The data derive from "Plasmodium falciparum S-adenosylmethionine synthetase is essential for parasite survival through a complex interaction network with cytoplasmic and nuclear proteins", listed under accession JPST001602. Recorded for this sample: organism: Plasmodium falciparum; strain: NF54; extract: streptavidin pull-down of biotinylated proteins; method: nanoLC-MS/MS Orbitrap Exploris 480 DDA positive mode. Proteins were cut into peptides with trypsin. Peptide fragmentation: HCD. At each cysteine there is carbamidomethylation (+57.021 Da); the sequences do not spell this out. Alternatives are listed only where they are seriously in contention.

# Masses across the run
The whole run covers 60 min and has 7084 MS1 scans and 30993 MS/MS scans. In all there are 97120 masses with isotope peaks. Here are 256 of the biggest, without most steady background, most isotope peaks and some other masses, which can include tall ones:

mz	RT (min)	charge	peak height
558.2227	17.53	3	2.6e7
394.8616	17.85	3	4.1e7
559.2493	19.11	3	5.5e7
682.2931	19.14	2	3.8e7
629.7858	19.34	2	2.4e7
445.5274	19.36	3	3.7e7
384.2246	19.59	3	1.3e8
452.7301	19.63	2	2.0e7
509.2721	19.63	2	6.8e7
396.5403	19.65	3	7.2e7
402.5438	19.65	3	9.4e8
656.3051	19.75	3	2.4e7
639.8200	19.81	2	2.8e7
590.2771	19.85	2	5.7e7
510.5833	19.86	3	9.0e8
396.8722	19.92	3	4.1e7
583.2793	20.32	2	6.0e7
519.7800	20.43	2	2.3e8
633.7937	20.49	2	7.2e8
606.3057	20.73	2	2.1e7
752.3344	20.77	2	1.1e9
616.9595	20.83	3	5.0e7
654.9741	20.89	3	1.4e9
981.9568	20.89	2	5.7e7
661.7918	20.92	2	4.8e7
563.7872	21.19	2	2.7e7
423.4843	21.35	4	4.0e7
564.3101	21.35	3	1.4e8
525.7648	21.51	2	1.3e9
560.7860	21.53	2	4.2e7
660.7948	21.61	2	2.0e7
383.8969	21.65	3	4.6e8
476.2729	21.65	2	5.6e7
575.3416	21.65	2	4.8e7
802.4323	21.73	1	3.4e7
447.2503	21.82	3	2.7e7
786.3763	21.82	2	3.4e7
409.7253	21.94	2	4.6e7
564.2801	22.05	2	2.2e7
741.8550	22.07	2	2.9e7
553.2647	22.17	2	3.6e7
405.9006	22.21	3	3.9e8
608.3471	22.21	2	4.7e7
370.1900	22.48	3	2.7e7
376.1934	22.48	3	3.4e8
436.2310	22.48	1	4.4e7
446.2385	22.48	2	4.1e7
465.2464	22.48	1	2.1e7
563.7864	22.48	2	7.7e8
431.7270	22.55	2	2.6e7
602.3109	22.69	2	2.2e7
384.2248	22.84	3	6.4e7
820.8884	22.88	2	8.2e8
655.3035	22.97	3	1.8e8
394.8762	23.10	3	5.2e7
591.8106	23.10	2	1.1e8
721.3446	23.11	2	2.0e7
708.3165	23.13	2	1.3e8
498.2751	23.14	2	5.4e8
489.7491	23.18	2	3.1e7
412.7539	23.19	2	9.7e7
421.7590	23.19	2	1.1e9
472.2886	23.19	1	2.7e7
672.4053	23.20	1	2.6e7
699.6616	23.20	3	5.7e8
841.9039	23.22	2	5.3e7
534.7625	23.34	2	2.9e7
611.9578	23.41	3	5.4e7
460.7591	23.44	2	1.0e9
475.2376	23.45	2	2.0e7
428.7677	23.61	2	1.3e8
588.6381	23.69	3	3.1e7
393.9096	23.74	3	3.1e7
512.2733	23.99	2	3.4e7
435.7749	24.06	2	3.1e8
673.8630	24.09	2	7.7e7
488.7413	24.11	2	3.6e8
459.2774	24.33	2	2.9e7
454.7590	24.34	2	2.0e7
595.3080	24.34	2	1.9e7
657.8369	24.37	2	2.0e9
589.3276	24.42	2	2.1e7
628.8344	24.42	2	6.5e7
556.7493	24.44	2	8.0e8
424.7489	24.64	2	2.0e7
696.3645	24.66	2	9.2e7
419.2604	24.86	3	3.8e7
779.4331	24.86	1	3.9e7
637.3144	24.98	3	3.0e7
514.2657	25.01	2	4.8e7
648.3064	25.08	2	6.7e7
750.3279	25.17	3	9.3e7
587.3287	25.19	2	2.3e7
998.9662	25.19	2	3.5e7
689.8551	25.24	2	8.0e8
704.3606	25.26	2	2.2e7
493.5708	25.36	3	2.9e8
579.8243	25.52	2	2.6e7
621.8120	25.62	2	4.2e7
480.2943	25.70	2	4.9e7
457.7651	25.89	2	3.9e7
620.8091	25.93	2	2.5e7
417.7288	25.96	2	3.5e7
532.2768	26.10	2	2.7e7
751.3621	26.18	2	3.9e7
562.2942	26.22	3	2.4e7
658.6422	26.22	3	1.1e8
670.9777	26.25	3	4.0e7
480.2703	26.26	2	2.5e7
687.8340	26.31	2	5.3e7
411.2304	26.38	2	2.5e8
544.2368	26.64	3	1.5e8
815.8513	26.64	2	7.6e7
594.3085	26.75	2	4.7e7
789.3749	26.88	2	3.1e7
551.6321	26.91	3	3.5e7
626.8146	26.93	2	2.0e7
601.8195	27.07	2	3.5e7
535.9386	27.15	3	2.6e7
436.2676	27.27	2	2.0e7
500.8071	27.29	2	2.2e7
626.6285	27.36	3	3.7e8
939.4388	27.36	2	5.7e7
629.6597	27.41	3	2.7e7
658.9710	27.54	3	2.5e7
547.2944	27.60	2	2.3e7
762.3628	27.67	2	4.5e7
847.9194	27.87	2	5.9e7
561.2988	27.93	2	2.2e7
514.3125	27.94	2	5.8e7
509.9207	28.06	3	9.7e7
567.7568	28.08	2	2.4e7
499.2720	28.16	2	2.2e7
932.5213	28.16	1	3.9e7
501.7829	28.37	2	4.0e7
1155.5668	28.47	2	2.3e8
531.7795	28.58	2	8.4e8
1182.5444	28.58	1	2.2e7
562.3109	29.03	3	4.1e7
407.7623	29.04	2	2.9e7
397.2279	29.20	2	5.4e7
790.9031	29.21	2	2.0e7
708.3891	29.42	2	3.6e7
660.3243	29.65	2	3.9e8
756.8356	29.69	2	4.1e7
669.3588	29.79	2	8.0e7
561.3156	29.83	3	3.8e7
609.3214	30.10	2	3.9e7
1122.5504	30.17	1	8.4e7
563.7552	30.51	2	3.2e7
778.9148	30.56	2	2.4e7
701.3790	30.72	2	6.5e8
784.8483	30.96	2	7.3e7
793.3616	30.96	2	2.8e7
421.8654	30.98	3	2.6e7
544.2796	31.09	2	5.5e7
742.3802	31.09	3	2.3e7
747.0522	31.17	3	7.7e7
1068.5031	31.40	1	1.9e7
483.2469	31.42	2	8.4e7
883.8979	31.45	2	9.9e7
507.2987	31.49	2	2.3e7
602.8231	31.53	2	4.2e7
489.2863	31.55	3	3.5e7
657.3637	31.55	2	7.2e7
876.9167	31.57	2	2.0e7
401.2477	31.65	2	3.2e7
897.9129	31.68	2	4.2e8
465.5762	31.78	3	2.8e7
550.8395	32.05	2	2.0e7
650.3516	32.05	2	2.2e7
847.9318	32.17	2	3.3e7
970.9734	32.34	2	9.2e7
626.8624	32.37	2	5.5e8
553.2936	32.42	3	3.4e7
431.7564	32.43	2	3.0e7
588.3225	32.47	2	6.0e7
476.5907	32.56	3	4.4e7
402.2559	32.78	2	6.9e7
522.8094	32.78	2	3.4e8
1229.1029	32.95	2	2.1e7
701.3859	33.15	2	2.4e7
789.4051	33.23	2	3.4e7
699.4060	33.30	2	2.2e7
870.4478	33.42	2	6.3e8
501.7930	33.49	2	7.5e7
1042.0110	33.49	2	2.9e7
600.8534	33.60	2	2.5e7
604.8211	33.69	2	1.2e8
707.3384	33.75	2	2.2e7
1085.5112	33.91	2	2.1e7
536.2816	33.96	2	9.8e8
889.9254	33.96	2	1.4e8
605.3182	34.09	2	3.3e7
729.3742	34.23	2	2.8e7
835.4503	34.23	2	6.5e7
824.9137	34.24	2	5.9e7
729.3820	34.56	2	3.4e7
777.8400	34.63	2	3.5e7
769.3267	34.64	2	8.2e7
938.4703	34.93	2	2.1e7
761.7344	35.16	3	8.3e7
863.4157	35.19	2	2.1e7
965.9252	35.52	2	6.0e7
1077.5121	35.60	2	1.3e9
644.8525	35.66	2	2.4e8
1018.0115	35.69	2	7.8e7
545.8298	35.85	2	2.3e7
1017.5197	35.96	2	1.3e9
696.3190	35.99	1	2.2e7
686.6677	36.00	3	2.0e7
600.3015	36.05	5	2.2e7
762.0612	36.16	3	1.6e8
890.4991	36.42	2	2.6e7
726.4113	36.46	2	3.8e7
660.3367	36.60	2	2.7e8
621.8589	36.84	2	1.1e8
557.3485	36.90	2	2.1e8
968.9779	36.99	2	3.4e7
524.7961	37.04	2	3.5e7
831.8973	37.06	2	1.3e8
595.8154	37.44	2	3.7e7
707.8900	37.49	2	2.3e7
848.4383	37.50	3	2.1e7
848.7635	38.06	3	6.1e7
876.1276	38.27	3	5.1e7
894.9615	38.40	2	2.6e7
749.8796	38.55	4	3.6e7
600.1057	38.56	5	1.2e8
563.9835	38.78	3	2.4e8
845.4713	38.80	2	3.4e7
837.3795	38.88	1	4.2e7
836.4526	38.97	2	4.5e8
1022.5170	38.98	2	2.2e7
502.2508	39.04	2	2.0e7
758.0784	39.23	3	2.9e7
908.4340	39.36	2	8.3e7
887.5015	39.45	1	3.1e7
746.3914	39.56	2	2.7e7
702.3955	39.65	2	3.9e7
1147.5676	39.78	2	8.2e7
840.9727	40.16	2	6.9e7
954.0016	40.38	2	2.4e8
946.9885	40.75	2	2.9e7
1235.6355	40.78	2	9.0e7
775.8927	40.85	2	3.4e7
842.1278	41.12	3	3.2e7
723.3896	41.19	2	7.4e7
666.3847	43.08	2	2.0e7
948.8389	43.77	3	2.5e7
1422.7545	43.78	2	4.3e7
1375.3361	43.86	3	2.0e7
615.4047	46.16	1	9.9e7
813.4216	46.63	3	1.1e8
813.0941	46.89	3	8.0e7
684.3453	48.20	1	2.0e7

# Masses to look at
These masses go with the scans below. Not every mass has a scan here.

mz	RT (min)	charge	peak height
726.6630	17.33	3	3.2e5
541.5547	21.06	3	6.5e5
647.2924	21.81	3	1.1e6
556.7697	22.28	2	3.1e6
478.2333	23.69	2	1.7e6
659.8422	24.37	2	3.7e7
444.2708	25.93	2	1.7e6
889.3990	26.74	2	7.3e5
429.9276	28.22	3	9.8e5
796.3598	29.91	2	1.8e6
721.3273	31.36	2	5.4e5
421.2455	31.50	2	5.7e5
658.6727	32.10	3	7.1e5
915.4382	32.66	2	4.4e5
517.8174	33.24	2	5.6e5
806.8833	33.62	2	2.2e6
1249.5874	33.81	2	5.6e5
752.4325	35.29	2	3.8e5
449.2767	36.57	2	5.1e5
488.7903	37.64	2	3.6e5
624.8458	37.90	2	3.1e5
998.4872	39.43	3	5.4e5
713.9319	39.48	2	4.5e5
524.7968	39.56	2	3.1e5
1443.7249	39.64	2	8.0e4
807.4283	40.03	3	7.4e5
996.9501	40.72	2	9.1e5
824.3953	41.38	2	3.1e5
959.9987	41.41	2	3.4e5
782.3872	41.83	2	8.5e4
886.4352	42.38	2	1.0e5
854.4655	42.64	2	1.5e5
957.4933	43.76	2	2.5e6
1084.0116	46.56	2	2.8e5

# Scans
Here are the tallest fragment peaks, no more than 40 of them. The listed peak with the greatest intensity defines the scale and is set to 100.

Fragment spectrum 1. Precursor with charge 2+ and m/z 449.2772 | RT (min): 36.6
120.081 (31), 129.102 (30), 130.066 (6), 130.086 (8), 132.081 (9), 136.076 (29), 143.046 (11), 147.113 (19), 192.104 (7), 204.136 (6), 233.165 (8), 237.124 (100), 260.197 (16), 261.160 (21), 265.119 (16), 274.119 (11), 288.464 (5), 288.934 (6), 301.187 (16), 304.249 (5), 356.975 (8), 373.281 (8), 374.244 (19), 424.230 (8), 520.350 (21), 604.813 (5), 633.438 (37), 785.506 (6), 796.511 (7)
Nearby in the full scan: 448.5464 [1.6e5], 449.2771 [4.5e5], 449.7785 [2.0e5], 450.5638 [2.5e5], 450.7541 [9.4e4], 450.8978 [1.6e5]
Top hit: TYLFLLK
Estimated probability: 99%
Competing matches: none close
Fragment annotation:
120.081,imm. F
129.102,y1-H2O
130.086,y1-NH3
136.076,imm. Y
147.113,y1
233.165,LF-CO internal
237.124,a2
260.197,y2
261.160,LF internal
265.119,b2
373.281,y3
374.244,LFL internal
520.350,y4
633.438,y5

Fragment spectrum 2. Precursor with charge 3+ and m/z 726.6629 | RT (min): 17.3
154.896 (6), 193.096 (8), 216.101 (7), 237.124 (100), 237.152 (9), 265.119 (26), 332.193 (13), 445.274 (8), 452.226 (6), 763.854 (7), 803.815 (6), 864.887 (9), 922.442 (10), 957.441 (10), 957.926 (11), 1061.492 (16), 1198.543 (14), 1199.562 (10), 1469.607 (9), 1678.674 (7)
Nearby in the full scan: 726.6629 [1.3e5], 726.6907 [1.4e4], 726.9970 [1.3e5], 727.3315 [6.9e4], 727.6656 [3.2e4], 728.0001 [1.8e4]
Top hit: TYANDSTNIHGDNNTDLNAK
Estimated probability: 90%
Competing matches: none close
Fragment annotation:
237.124,a2
265.119,b2
332.193,y3
445.274,y4
763.854,y14²⁺
864.887,y16²⁺
957.441,y18²⁺
1061.492,y10
1198.543,y11

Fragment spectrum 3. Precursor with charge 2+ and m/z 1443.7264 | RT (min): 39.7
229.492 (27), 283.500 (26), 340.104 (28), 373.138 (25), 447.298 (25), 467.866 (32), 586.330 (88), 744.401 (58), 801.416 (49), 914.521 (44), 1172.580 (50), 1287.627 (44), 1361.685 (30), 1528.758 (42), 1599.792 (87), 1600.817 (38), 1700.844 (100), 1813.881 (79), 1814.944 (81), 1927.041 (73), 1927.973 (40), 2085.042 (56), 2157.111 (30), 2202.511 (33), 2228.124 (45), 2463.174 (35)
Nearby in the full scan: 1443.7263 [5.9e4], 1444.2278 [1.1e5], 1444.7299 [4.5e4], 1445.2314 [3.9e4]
Top hit: STQDEVAASAILTAQLDEELGGTPVQSR
Estimated probability: 90%
Competing matches: none close
Fragment annotation:
373.138,QDE internal
586.330,y5
744.401,y7
801.416,y8
914.521,y9
1172.580,y11
1287.627,b13
1528.758,y14
1599.792,b16
1700.844,y16
1927.041,y18
2085.042,y20

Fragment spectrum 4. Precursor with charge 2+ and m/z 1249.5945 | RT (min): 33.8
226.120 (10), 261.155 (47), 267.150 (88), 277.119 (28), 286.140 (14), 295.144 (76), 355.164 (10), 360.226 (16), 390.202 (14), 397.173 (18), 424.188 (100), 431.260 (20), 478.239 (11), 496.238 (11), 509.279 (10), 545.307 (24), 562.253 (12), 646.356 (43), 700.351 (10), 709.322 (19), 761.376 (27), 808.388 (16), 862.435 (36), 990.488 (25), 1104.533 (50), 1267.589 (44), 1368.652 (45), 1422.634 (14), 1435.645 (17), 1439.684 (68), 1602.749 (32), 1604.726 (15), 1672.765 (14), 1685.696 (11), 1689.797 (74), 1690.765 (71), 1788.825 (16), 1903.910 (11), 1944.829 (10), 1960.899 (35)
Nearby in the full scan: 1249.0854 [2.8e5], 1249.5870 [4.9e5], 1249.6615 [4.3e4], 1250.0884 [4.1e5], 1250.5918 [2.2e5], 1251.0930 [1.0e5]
Top hit: FFEIGDVSYATYNQTDTNAVNK picked at isotope +1
Estimated probability: 90%
Competing matches: none close
Fragment annotation:
261.155,y2
267.150,a2
277.119,FE internal
286.140,IGD internal
295.144,b2
360.226,y3
390.202,FEI internal
424.188,b3
431.260,y4
545.307,y5
646.356,y6
709.322,b6
761.376,y7
808.388,b7
862.435,y8
990.488,y9
1104.533,y10
1267.589,y11
1368.652,y12
1422.634,y13-NH3
1439.684,y13
1602.749,y14
1672.765,y15-NH3
1689.797,y15
1788.825,y16
1960.899,y18

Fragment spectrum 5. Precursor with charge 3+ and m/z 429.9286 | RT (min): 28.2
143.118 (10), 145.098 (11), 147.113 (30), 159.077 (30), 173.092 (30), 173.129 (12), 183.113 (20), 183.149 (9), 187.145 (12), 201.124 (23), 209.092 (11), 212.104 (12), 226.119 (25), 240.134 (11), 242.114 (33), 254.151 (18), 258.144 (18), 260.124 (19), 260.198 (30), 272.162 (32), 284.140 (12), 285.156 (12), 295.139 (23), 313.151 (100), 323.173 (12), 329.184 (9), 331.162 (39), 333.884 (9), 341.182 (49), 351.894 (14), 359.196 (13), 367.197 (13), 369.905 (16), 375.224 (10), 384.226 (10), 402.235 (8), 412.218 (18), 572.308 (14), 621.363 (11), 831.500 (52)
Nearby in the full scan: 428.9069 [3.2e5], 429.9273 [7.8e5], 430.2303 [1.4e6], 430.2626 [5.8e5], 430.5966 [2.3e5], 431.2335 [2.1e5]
Top hit: ITNKPIFVDLK
Estimated probability: 99%
Competing matches: none close
Fragment annotation:
147.113,y1
187.145,a2
260.198,y2
329.184,b3
375.224,y3
621.363,y5
831.500,y7

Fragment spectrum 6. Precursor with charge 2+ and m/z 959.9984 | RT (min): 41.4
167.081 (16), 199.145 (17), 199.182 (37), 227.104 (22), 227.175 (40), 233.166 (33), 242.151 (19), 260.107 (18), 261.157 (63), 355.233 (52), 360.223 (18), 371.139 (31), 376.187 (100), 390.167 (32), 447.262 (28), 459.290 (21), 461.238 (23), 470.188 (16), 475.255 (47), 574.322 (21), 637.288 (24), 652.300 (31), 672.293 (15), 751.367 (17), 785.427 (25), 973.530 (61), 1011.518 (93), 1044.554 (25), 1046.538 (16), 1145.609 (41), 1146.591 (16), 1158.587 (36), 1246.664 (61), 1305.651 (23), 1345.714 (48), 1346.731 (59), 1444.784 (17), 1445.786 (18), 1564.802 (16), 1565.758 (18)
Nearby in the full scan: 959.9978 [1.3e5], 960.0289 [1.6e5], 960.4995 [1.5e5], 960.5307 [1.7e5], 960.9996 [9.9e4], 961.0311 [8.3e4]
Top hit: LLQMQFFPEYYVVNK
Estimated probability: 99%
Competing matches: none close
Fragment annotation:
199.182,a2
227.175,b2
261.157,y2
355.233,b3
360.223,y3
390.167,PEY internal
459.290,y4
652.300,PEYYV internal
751.367,PEYYVV internal
785.427,y6
1011.518,y8
1158.587,y9
1305.651,y10
Likely also present: FIDVVVTTAGGIEEDIIK, charge 2, m/z 960.03; its peaks: b3 376.187, b4 475.255, b5 574.322, y10 1044.554, y11 1145.609, y13 1345.714, y14 1444.784

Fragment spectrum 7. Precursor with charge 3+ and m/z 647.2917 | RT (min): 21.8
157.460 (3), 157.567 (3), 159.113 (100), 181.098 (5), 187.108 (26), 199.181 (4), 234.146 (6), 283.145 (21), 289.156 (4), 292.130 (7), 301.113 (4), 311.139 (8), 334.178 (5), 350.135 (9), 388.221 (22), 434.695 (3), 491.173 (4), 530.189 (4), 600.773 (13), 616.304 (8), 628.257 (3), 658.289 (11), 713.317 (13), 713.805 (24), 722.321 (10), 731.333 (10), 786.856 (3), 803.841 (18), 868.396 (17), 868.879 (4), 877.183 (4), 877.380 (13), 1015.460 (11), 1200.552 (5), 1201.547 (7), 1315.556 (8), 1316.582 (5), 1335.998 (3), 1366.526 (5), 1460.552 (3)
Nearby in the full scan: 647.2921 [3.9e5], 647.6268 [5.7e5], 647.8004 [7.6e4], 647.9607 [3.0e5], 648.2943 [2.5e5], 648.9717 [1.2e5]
Top hit: SVFYQDGQFHDNNPGSK
Estimated probability: 99%
Competing matches: none close
Fragment annotation:
159.113,a2
187.108,b2
234.146,y2
283.145,FY-CO internal
292.130,YQ internal
301.113,QDG internal
311.139,FY internal
334.178,b3
388.221,y4
434.695,y8²⁺
600.773,y11²⁺
616.304,y6
658.289,y12²⁺
713.317,y7-H2O
713.805,y13-NH3²⁺
722.321,y13²⁺
731.333,y7
803.841,y14²⁺
868.396,y8
868.879,y15-NH3²⁺
877.380,y15²⁺
1015.460,y9
1200.552,y11
1201.547,y11 isotope
1315.556,y12

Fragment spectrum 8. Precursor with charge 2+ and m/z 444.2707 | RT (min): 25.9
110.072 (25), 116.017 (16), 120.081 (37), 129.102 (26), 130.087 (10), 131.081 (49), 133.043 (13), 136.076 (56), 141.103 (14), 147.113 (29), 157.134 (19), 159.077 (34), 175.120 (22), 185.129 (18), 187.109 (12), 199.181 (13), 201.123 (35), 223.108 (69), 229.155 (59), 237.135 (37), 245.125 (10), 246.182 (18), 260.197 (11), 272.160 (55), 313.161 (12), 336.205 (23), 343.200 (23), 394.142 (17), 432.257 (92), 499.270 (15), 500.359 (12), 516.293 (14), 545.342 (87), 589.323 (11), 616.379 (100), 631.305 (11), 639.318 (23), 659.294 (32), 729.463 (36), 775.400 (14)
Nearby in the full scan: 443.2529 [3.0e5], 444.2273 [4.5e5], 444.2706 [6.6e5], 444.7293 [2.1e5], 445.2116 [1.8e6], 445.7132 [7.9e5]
Top hit: SALAIGISR
Estimated probability: 99%
Competing matches: none close
Fragment annotation:
131.081,a2
157.134,AL-CO internal
159.077,b2
175.120,y1
185.129,AL internal
201.123,IS internal
245.125,y2-NH3
272.160,b3
343.200,b4
432.257,y4
545.342,y5
616.379,y6
729.463,y7

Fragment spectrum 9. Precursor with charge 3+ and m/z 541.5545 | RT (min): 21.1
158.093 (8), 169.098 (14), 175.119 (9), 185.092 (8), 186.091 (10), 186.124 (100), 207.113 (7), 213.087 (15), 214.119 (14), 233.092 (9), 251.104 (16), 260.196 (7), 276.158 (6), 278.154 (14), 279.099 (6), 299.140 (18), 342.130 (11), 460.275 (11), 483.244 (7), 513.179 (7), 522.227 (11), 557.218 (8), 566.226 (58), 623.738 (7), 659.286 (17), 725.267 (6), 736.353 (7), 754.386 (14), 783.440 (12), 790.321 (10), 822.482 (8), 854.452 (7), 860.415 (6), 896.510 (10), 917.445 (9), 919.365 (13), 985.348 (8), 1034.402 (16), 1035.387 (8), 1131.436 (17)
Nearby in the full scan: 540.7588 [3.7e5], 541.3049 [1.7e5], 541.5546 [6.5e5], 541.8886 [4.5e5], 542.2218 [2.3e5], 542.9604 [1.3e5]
Top hit: NVYDPDEMHDEMK
Estimated probability: 99%
Competing matches: none close
Fragment annotation:
185.092,DP-CO internal
186.124,a2
213.087,DP internal
214.119,b2
251.104,YD-CO internal
278.154,y2
279.099,YD internal
342.130,PDE internal
513.179,DEMH internal
522.227,y4
557.218,y9-H2O²⁺
566.226,y9²⁺
623.738,y10²⁺
659.286,y5
790.321,y6
919.365,y7
1034.402,y8
1131.436,y9

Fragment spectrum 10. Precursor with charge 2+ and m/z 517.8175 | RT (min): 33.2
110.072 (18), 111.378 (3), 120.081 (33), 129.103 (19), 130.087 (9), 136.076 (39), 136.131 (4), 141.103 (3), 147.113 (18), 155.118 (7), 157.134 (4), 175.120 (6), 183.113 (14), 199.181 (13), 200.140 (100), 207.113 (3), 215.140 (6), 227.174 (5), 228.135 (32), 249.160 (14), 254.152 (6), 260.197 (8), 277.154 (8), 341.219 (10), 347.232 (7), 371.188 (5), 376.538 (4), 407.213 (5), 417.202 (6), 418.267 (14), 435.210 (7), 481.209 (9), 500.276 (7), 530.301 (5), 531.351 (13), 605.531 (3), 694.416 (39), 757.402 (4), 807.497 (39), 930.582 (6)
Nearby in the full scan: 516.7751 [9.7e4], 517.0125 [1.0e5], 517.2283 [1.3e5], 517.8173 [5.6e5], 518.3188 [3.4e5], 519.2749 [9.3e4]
Top hit: NLIYIASLK
Estimated probability: 99%
Competing matches: none close
Fragment annotation:
129.103,y1-H2O
130.087,y1-NH3
136.076,imm. Y
147.113,y1
199.181,LI-CO internal
200.140,a2
227.174,LI internal
228.135,b2
249.160,IY-CO internal
260.197,y2
277.154,IY internal
341.219,b3
347.232,y3
418.267,y4
531.351,y5
694.416,y6
807.497,y7

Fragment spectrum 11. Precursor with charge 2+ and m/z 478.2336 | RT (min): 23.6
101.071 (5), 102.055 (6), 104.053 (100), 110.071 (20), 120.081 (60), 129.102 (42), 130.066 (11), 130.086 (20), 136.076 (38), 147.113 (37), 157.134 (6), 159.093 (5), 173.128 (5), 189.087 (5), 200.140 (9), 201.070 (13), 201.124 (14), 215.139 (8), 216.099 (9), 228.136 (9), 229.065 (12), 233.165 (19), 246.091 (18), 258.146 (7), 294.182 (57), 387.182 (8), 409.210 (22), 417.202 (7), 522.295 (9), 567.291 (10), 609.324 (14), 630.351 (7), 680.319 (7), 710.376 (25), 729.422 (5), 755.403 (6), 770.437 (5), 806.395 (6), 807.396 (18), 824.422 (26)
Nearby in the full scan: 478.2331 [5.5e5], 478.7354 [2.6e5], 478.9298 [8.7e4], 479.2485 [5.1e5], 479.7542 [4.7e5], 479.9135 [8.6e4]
Top hit: MNTSIDFK
Estimated probability: 99%
Competing matches: none close
Fragment annotation:
104.053,imm. M
120.081,imm. F
129.102,y1-H2O
130.086,y1-NH3
147.113,y1
173.128,SI-CO internal
189.087,TS internal
201.124,SI internal
216.099,NT internal
229.065,b2-NH3
246.091,b2
294.182,y2
409.210,y3
417.202,TSID internal
522.295,y4
609.324,y5
710.376,y6
807.396,y7-NH3
824.422,y7

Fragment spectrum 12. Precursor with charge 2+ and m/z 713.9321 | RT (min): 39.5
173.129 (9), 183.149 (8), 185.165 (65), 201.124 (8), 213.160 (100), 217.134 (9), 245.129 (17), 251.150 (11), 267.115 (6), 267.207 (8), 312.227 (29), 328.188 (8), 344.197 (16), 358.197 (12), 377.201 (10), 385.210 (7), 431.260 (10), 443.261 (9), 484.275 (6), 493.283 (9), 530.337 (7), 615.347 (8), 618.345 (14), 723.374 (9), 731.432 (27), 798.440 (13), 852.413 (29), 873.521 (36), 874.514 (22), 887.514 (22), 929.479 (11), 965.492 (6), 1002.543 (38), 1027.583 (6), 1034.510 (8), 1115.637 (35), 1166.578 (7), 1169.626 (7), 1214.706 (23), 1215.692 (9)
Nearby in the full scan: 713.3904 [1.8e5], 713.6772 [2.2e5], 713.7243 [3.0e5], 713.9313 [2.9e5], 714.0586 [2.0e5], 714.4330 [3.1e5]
Top hit: VLVLDGVIQLTEK
Estimated probability: 99%
Competing matches: none close
Fragment annotation:
185.165,a2
213.160,b2
312.227,b3
328.188,VLD internal
377.201,y3
385.210,VLDG internal
618.345,y5
731.432,y6
887.514,y8
1002.543,y9
1115.637,y10
1214.706,y11
Likely also present: HLLETEELSNVPFVVLGNK, charge 3, m/z 713.39; its peaks: b2 251.150, y4 431.260, b7 852.413, y8 873.521, b8 965.492

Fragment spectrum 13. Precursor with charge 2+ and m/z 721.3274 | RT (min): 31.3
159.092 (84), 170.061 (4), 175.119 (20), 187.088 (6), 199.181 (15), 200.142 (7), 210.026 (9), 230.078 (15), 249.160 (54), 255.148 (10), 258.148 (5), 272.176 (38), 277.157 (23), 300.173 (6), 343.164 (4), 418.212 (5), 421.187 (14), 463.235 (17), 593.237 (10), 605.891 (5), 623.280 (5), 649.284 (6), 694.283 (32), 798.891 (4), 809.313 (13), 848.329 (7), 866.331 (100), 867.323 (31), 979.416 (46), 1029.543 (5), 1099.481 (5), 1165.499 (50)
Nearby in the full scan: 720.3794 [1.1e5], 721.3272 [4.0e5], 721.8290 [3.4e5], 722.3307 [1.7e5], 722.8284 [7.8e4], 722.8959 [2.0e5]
Top hit: YIWIGDTGDMDR
Estimated probability: 99%
Competing matches: none close
Fragment annotation:
159.092,imm. W
175.119,y1
249.160,a2
272.176,IW-CO internal
277.157,b2
300.173,IW internal
421.187,y3
463.235,b3
593.237,y5
694.283,y6
809.313,y7
848.329,y8-H2O
866.331,y8
979.416,y9
1165.499,y10

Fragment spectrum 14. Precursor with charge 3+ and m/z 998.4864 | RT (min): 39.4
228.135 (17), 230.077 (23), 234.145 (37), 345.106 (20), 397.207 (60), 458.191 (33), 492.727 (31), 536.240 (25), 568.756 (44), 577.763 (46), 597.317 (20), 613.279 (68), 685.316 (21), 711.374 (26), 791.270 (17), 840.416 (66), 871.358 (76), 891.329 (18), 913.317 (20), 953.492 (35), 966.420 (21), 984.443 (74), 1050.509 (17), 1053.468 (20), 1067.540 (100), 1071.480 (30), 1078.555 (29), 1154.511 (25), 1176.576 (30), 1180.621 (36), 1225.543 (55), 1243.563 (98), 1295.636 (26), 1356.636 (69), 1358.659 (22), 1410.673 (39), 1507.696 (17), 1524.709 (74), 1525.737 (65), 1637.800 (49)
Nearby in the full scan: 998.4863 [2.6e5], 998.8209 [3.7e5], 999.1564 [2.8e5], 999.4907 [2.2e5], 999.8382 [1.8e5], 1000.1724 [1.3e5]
Top hit: EIHFDDNISTAIINDDINIENSIYSK
Estimated probability: 99%
Competing matches: none close
Fragment annotation:
228.135,NI internal
230.077,DN internal
234.145,y2
345.106,DDN internal
397.207,y3
458.191,DDNI internal
492.727,b8²⁺
536.240,b9²⁺
577.763,b10-H2O²⁺
597.317,y5
613.279,b11-H2O²⁺
711.374,y6
840.416,y7
871.358,b7
953.492,y8
966.420,b8-H2O
984.443,b8
1050.509,y9-NH3
1053.468,b9-H2O
1067.540,y9
1071.480,b9
1154.511,b10-H2O
1176.576,y21²⁺
1180.621,y10
1225.543,b11-H2O
1243.563,b11
1295.636,y11
1356.636,b12
1410.673,y12
1507.696,y13-NH3
1524.709,y13
1637.800,y14

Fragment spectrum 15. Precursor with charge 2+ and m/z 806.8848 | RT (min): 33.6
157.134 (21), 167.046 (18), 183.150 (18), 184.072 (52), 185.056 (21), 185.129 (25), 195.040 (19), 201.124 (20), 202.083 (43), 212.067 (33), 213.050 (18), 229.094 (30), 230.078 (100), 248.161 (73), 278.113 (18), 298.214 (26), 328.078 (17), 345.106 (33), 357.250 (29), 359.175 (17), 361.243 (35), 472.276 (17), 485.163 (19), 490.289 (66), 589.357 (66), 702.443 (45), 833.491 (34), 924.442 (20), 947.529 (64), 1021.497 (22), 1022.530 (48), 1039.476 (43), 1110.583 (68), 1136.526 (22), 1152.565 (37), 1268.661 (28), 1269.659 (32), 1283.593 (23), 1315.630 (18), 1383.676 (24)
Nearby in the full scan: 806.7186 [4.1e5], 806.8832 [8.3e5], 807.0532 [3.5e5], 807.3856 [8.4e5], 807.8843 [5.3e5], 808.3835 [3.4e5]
Top hit: NDDGTYNMIVEITK
Estimated probability: 99%
Competing matches: none close
Fragment annotation:
202.083,a2
212.067,b2-H2O
213.050,b2-NH3
230.078,b2
248.161,y2
278.113,YN internal
328.078,b3-NH3
345.106,b3
359.175,NMI internal
361.243,y3
472.276,y4-H2O
485.163,b5-H2O
490.289,y4
589.357,y5
702.443,y6
833.491,y7
947.529,y8
1110.583,y9
1268.661,y11
1269.659,y11 isotope
1383.676,y12
Likely also present: ALLYIDVQTEEYR, charge 2, m/z 806.92; its peaks: b2 185.129, b3 298.214, y7 924.442, y8 1039.476, y9 1152.565

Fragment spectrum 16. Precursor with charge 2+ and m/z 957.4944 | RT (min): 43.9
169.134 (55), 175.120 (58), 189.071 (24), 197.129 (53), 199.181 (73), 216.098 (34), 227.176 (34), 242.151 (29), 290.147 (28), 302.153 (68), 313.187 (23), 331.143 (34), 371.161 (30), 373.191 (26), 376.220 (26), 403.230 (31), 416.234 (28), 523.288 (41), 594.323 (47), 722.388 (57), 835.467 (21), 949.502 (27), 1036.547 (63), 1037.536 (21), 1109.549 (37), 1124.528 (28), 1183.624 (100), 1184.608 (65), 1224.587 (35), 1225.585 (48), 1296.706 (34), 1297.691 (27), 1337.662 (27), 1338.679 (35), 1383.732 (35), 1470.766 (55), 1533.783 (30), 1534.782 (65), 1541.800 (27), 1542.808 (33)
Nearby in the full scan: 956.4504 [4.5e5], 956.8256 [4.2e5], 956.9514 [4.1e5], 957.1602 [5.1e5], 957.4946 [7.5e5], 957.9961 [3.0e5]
Top hit: MGIAASSIFSNLGAAFGTAK
Estimated probability: 99%
Competing matches: none close
Fragment annotation:
189.071,b2
242.151,GIA internal
302.153,b3
313.187,GIAA internal
373.191,b4
376.220,y4
523.288,y5
594.323,y6
722.388,y8
835.467,y9
949.502,y10
1036.547,y11
1183.624,y12
1296.706,y13
1383.732,y14
1470.766,y15
1541.800,y16
1542.808,y16 isotope

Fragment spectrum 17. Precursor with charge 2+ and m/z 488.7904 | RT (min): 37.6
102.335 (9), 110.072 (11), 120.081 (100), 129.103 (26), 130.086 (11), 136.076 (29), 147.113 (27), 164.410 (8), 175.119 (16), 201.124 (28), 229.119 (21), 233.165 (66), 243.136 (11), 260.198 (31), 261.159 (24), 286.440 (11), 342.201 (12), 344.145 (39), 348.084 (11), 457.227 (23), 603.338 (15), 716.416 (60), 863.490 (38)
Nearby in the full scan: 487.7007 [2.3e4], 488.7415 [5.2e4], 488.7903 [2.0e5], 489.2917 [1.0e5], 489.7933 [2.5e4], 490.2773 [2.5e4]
Top hit: LFDVIELK
Estimated probability: 85%
Competing matches: something else - 15%
Fragment annotation:
120.081,imm. F
129.103,y1-H2O
130.086,y1-NH3
147.113,y1
233.165,a2
243.136,IE internal
260.198,y2
261.159,b2
342.201,VIE internal
457.227,DVIE internal
716.416,y6
863.490,y7

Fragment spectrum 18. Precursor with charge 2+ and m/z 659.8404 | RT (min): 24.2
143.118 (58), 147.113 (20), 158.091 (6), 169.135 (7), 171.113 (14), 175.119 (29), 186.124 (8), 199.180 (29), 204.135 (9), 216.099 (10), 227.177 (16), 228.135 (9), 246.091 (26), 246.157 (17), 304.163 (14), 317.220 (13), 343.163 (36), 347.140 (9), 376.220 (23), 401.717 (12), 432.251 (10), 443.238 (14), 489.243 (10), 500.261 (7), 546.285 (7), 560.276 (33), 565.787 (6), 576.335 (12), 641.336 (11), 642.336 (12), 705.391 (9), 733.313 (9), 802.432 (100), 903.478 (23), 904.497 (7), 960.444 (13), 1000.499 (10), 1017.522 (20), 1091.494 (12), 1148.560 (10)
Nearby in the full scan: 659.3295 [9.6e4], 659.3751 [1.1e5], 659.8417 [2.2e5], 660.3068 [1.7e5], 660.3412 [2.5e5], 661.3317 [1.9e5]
Top hit: GIMNTPESITQK
Estimated probability: 99%
Competing matches: none close
Fragment annotation:
143.118,a2
147.113,y1
171.113,b2
216.099,NT internal
246.091,MN internal
347.140,MNT internal
376.220,y3
401.717,y7²⁺
443.238,y8-H2O²⁺
500.261,y9-H2O²⁺
565.787,y10-H2O²⁺
576.335,y5
802.432,y7
903.478,y8
1000.499,y9-NH3
1017.522,y9
1148.560,y10

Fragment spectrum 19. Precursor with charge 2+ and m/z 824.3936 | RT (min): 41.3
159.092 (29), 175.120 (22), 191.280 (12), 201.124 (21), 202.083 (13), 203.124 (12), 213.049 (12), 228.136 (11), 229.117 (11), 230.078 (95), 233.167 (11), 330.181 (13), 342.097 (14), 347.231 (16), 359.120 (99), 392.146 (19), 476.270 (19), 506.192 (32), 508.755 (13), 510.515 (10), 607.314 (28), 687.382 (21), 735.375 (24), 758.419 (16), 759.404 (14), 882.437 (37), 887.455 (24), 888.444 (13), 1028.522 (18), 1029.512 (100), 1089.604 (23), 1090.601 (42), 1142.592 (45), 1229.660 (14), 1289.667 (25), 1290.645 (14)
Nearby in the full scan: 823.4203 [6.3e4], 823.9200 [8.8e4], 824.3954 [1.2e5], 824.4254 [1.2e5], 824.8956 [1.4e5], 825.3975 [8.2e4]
Top hit: NDEFIFFQMESLK
Estimated probability: 99%
Competing matches: none close
Fragment annotation:
201.124,SL internal
202.083,a2
213.049,b2-NH3
230.078,b2
342.097,b3-NH3
347.231,y3
359.120,b3
392.146,DEF internal
476.270,y4
506.192,b4
607.314,y5
735.375,y6
882.437,y7
1029.512,y8
1142.592,y9
1289.667,y10

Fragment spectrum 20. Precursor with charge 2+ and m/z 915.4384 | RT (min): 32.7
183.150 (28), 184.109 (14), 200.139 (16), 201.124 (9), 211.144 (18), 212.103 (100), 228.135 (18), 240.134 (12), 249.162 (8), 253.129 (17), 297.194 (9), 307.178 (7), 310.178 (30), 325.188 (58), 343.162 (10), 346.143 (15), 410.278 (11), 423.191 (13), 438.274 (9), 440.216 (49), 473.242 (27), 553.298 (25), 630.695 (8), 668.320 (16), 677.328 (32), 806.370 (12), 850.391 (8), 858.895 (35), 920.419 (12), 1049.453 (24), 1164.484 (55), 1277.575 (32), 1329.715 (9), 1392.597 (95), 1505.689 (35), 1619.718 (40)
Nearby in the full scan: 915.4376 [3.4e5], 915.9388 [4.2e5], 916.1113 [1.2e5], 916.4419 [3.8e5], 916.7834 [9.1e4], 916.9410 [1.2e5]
Top hit: IPNIDIDENEGFYYK
Estimated probability: 99%
Competing matches: none close
Fragment annotation:
183.150,a2
184.109,PN-CO internal
200.139,NI-CO internal
211.144,b2
212.103,PN internal
228.135,NI internal
297.194,a3
307.178,b3-H2O
310.178,y2
325.188,b3
343.162,NID internal
410.278,a4
438.274,b4
440.216,PNID internal
473.242,y3
553.298,b5
677.328,y5
806.370,y6
850.391,y14-NH3²⁺
858.895,y14²⁺
920.419,y7
1049.453,y8
1164.484,y9
1277.575,y10
1392.597,y11
1505.689,y12
1619.718,y13

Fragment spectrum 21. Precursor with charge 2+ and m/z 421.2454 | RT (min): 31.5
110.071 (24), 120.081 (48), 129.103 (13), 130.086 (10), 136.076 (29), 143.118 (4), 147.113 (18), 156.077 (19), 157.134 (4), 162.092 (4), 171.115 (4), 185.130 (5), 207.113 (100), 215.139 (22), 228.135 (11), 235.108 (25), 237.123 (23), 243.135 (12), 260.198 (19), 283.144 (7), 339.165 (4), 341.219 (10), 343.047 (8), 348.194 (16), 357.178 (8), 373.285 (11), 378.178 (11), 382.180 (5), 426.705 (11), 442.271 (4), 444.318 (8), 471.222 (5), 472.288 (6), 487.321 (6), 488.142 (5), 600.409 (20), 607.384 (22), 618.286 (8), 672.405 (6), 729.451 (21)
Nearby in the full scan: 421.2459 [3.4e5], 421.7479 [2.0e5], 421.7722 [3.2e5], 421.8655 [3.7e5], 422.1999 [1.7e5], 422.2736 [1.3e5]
Top hit: SFYALLK
Estimated probability: 98%
Competing matches: none close
Fragment annotation:
120.081,imm. F
129.103,y1-H2O
130.086,y1-NH3
136.076,imm. Y
147.113,y1
157.134,AL-CO internal
185.130,AL internal
207.113,a2
235.108,b2
260.198,y2
348.194,YAL internal
373.285,y3
444.318,y4
607.384,y5

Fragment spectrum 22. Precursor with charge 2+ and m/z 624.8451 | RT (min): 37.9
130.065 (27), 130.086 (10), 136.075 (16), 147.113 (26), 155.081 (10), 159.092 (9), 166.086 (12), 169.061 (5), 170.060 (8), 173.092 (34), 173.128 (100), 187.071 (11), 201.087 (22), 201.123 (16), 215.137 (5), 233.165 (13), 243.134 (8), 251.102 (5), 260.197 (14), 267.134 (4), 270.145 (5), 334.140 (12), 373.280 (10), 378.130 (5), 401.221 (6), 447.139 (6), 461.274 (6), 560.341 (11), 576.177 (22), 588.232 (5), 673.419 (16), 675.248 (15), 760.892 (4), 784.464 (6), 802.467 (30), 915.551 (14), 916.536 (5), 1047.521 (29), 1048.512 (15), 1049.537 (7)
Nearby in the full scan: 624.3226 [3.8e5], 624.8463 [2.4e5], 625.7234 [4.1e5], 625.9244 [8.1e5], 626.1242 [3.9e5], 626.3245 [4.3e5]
Top hit: unidentified

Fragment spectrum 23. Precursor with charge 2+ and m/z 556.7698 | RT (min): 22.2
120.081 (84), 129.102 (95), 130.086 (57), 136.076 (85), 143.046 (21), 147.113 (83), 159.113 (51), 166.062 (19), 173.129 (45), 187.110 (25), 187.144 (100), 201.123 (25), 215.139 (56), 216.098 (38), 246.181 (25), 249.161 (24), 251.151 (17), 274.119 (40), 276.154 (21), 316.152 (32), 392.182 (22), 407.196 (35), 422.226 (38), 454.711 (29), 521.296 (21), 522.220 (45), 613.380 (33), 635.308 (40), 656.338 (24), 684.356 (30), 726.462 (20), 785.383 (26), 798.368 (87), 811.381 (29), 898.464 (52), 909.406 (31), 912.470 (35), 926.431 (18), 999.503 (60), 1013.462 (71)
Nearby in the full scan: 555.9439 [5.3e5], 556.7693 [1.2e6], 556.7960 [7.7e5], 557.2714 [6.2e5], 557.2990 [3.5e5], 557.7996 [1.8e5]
Top hit: VSQYLDMEK
Estimated probability: 99%
Competing matches: none close
Fragment annotation:
129.102,y1-H2O
130.086,y1-NH3
136.076,imm. Y
147.113,y1
159.113,a2
187.110,b2
216.098,SQ internal
276.154,y2
392.182,YLD internal
407.196,y3
454.711,y7-H2O²⁺
522.220,y4
635.308,y5
798.368,y6
909.406,y7-NH3
926.431,y7
1013.462,y8
Likely also present: ISDLYVSTSK, charge 2, m/z 556.80; its peaks: b2 201.123, b3 316.152, y4 422.226, y5 521.296, y6 684.356, y8 912.470, y9 999.503

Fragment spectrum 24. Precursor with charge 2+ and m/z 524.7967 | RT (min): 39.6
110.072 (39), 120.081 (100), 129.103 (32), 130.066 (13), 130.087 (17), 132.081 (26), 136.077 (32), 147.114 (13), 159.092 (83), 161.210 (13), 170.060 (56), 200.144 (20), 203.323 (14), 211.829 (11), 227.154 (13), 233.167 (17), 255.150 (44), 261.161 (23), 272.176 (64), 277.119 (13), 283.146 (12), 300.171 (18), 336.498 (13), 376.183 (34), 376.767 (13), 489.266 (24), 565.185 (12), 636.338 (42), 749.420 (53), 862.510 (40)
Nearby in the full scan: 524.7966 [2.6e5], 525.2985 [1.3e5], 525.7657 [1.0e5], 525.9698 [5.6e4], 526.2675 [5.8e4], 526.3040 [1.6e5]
Top hit: WLLFLNDK
Estimated probability: 99%
Competing matches: none close
Fragment annotation:
120.081,imm. F
129.103,y1-H2O
130.087,y1-NH3
147.114,y1
159.092,imm. W
233.167,LF-CO internal
261.161,LF internal
272.176,a2
300.171,b2
376.183,y3
489.266,y4
636.338,y5
749.420,y6
862.510,y7

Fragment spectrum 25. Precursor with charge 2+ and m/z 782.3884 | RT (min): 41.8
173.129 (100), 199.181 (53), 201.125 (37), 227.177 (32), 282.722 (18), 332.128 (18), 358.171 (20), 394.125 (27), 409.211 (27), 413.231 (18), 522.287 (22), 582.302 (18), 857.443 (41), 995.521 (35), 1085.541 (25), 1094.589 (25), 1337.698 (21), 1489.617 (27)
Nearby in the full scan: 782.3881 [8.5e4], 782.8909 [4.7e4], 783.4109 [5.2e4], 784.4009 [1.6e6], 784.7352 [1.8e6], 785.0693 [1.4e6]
Top hit: SIYDDISFTLFDK
Estimated probability: 90%
Competing matches: none close
Fragment annotation:
173.129,a2
201.125,b2
394.125,YDD internal
409.211,y3
522.287,y4
857.443,y7
1085.541,y9

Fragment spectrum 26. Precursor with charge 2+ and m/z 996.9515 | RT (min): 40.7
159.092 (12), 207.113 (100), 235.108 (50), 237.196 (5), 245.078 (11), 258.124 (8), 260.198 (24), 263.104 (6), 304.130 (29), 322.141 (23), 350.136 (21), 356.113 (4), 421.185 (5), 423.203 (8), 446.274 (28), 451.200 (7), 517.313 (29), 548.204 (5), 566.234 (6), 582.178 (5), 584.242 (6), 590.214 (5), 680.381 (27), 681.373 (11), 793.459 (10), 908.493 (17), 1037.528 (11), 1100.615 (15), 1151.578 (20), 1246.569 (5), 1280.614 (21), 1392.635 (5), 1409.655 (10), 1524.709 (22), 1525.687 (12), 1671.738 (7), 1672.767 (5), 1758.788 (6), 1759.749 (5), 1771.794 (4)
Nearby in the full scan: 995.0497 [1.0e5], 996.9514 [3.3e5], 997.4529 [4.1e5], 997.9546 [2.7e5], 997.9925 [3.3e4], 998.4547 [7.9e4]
Top hit: SFSFDEENEDIYAWLK
Estimated probability: 99%
Competing matches: none close
Fragment annotation:
159.092,imm. W
207.113,a2
235.108,b2
245.078,DE internal
258.124,AW internal
260.198,y2
263.104,FD internal
304.130,b3-H2O
322.141,b3
350.136,SFD internal
421.185,YAW internal
446.274,y3
451.200,b4-H2O
517.313,y4
566.234,b5-H2O
584.242,b5
680.381,y5
793.459,y6
908.493,y7
1037.528,y8
1151.578,y9
1280.614,y10
1392.635,y11-NH3
1409.655,y11
1524.709,y12
1671.738,y13
1758.788,y14

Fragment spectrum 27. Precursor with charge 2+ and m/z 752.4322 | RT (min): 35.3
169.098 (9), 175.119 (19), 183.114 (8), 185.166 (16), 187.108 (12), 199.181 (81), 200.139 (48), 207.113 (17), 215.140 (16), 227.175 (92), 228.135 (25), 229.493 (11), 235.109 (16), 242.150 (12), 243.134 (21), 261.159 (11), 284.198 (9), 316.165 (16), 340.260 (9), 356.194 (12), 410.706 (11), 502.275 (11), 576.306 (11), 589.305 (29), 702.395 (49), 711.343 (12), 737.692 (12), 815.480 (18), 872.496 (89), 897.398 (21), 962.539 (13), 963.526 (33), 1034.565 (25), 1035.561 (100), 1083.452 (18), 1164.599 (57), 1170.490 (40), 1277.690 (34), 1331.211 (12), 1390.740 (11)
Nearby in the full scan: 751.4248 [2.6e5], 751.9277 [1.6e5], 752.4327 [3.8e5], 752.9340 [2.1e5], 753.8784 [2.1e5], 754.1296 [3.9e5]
Top hit: ILLEYGILSQAQR
Estimated probability: 99%
Competing matches: none close
Fragment annotation:
175.119,y1
199.181,a2
215.140,LE-CO internal
227.175,b2
243.134,LE internal
284.198,GIL internal
340.260,b3
502.275,y4
589.305,y5
702.395,y6
815.480,y7
872.496,y8
1035.561,y9
1164.599,y10
1277.690,y11

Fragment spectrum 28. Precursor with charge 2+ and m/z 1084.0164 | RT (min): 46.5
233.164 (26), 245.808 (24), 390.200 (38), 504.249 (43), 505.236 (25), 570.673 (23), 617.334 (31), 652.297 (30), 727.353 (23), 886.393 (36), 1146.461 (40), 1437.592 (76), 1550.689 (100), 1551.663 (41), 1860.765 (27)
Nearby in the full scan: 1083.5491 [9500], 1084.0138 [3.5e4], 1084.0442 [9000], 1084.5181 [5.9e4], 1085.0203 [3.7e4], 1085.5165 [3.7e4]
Top hit: LFENILYQEMSFFDQDK
Estimated probability: 90%
Competing matches: none close
Fragment annotation:
233.164,a2
390.200,b3
504.249,b4
617.334,b5
652.297,y5
886.393,y7
1146.461,y9
1437.592,y11
1550.689,y12

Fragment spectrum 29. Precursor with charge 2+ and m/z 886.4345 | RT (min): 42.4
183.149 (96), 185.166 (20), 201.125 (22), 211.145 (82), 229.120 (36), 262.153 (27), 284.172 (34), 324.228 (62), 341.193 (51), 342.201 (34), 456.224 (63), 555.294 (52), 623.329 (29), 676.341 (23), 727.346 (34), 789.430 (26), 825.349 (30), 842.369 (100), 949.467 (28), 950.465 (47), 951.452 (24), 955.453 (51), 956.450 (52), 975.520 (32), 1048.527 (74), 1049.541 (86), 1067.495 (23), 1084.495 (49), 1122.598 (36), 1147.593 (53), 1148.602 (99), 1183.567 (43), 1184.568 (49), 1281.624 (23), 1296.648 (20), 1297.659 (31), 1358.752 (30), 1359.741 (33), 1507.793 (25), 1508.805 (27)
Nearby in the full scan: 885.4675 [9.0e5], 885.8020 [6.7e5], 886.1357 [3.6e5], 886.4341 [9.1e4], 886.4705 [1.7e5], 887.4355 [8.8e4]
Top hit: IDYEEFSVIIWDSR
Estimated probability: 90%
Competing matches: none close
Fragment annotation:
201.125,a2
229.120,b2
262.153,y2
676.341,y5
789.430,y6
975.520,y8
1122.598,y9

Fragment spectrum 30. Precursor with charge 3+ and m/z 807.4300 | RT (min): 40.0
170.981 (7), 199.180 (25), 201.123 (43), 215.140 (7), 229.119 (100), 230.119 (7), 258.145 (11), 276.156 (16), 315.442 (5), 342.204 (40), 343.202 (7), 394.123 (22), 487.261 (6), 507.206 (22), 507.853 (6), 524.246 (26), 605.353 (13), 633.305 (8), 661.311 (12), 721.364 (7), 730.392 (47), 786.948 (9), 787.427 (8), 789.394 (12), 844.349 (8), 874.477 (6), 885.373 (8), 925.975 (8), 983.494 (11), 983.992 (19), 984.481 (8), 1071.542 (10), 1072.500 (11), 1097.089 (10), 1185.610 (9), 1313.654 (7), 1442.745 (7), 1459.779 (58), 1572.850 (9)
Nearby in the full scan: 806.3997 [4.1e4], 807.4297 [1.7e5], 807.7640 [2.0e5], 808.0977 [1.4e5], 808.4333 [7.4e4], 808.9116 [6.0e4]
Top hit: VELIDDYLPNNFIKDEIIEK
Estimated probability: 90%
Competing matches: none close
Fragment annotation:
201.123,a2
229.119,b2
230.119,b2 isotope
258.145,y2-H2O
276.156,y2
342.204,b3
394.123,DDY internal
507.206,IDDY internal
730.392,y12²⁺
786.948,y13²⁺
874.477,y7
925.975,y15²⁺
983.494,y16²⁺
983.992,y16²⁺ isotope
1442.745,y12-NH3
1459.779,y12
1572.850,y13

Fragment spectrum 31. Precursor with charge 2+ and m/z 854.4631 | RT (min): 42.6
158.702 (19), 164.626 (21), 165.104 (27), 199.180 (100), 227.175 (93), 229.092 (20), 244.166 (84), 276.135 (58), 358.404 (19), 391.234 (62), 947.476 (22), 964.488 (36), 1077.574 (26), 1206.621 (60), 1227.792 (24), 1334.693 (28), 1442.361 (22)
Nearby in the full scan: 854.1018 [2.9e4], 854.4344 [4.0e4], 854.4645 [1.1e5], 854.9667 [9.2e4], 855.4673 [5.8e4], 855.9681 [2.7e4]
Top hit: LLFQELQTMNVFPK
Estimated probability: 99%
Competing matches: none close
Fragment annotation:
199.180,a2
227.175,b2
244.166,y2
276.135,FQ internal
391.234,y3
947.476,y8-NH3
964.488,y8
1077.574,y9
1206.621,y10
1334.693,y11

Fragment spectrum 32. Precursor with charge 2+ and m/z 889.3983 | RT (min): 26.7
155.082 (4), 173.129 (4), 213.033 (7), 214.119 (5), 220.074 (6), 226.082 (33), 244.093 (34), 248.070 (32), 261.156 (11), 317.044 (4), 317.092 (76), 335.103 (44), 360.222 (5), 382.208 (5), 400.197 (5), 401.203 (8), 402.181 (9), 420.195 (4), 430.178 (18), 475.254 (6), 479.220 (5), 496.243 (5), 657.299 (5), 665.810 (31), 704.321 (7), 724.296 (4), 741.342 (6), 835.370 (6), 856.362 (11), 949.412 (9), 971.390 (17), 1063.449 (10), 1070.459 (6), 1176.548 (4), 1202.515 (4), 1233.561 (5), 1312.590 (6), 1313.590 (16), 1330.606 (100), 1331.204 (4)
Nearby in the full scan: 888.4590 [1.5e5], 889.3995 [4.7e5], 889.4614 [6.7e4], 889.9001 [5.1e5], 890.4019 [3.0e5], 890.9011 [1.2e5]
Top hit: SCSIPGLNNMNDDVNK
Estimated probability: 99%
Competing matches: none close
Fragment annotation:
155.082,PG internal
214.119,VN internal
220.074,a2
248.070,b2
261.156,y2
317.092,b3-H2O
335.103,b3
360.222,y3
382.208,PGLN internal
430.178,b4-H2O
475.254,y4
657.299,y12-NH3²⁺
665.810,y12²⁺
704.321,y6
835.370,y7
949.412,y8
1063.449,y9
1176.548,y10
1233.561,y11
1312.590,y12-H2O
1313.590,y12-NH3
1330.606,y12

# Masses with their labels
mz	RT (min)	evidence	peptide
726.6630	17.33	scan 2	TYANDSTNIHGDNNTDLNAK
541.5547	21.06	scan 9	NVYDPDEMHDEMK
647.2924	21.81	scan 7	SVFYQDGQFHDNNPGSK
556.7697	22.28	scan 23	VSQYLDMEK
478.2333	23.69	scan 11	MNTSIDFK
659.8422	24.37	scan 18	GIMNTPESITQK
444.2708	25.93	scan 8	SALAIGISR
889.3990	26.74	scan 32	SCSIPGLNNMNDDVNK
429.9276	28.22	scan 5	ITNKPIFVDLK
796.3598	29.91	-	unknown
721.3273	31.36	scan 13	YIWIGDTGDMDR
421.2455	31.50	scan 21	SFYALLK
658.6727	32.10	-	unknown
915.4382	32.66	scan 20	IPNIDIDENEGFYYK
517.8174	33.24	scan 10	NLIYIASLK
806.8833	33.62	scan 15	NDDGTYNMIVEITK
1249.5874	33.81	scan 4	FFEIGDVSYATYNQTDTNAVNK picked at isotope +1
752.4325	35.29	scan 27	ILLEYGILSQAQR
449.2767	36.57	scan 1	TYLFLLK
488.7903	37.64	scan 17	LFDVIELK
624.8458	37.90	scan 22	unknown
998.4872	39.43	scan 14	EIHFDDNISTAIINDDINIENSIYSK
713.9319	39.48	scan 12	VLVLDGVIQLTEK
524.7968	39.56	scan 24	WLLFLNDK
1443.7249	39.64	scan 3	STQDEVAASAILTAQLDEELGGTPVQSR
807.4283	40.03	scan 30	VELIDDYLPNNFIKDEIIEK
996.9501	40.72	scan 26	SFSFDEENEDIYAWLK
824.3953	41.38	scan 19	NDEFIFFQMESLK
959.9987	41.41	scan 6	LLQMQFFPEYYVVNK
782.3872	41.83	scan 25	SIYDDISFTLFDK
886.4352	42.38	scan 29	IDYEEFSVIIWDSR
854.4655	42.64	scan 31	LLFQELQTMNVFPK
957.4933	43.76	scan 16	MGIAASSIFSNLGAAFGTAK
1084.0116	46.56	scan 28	LFENILYQEMSFFDQDK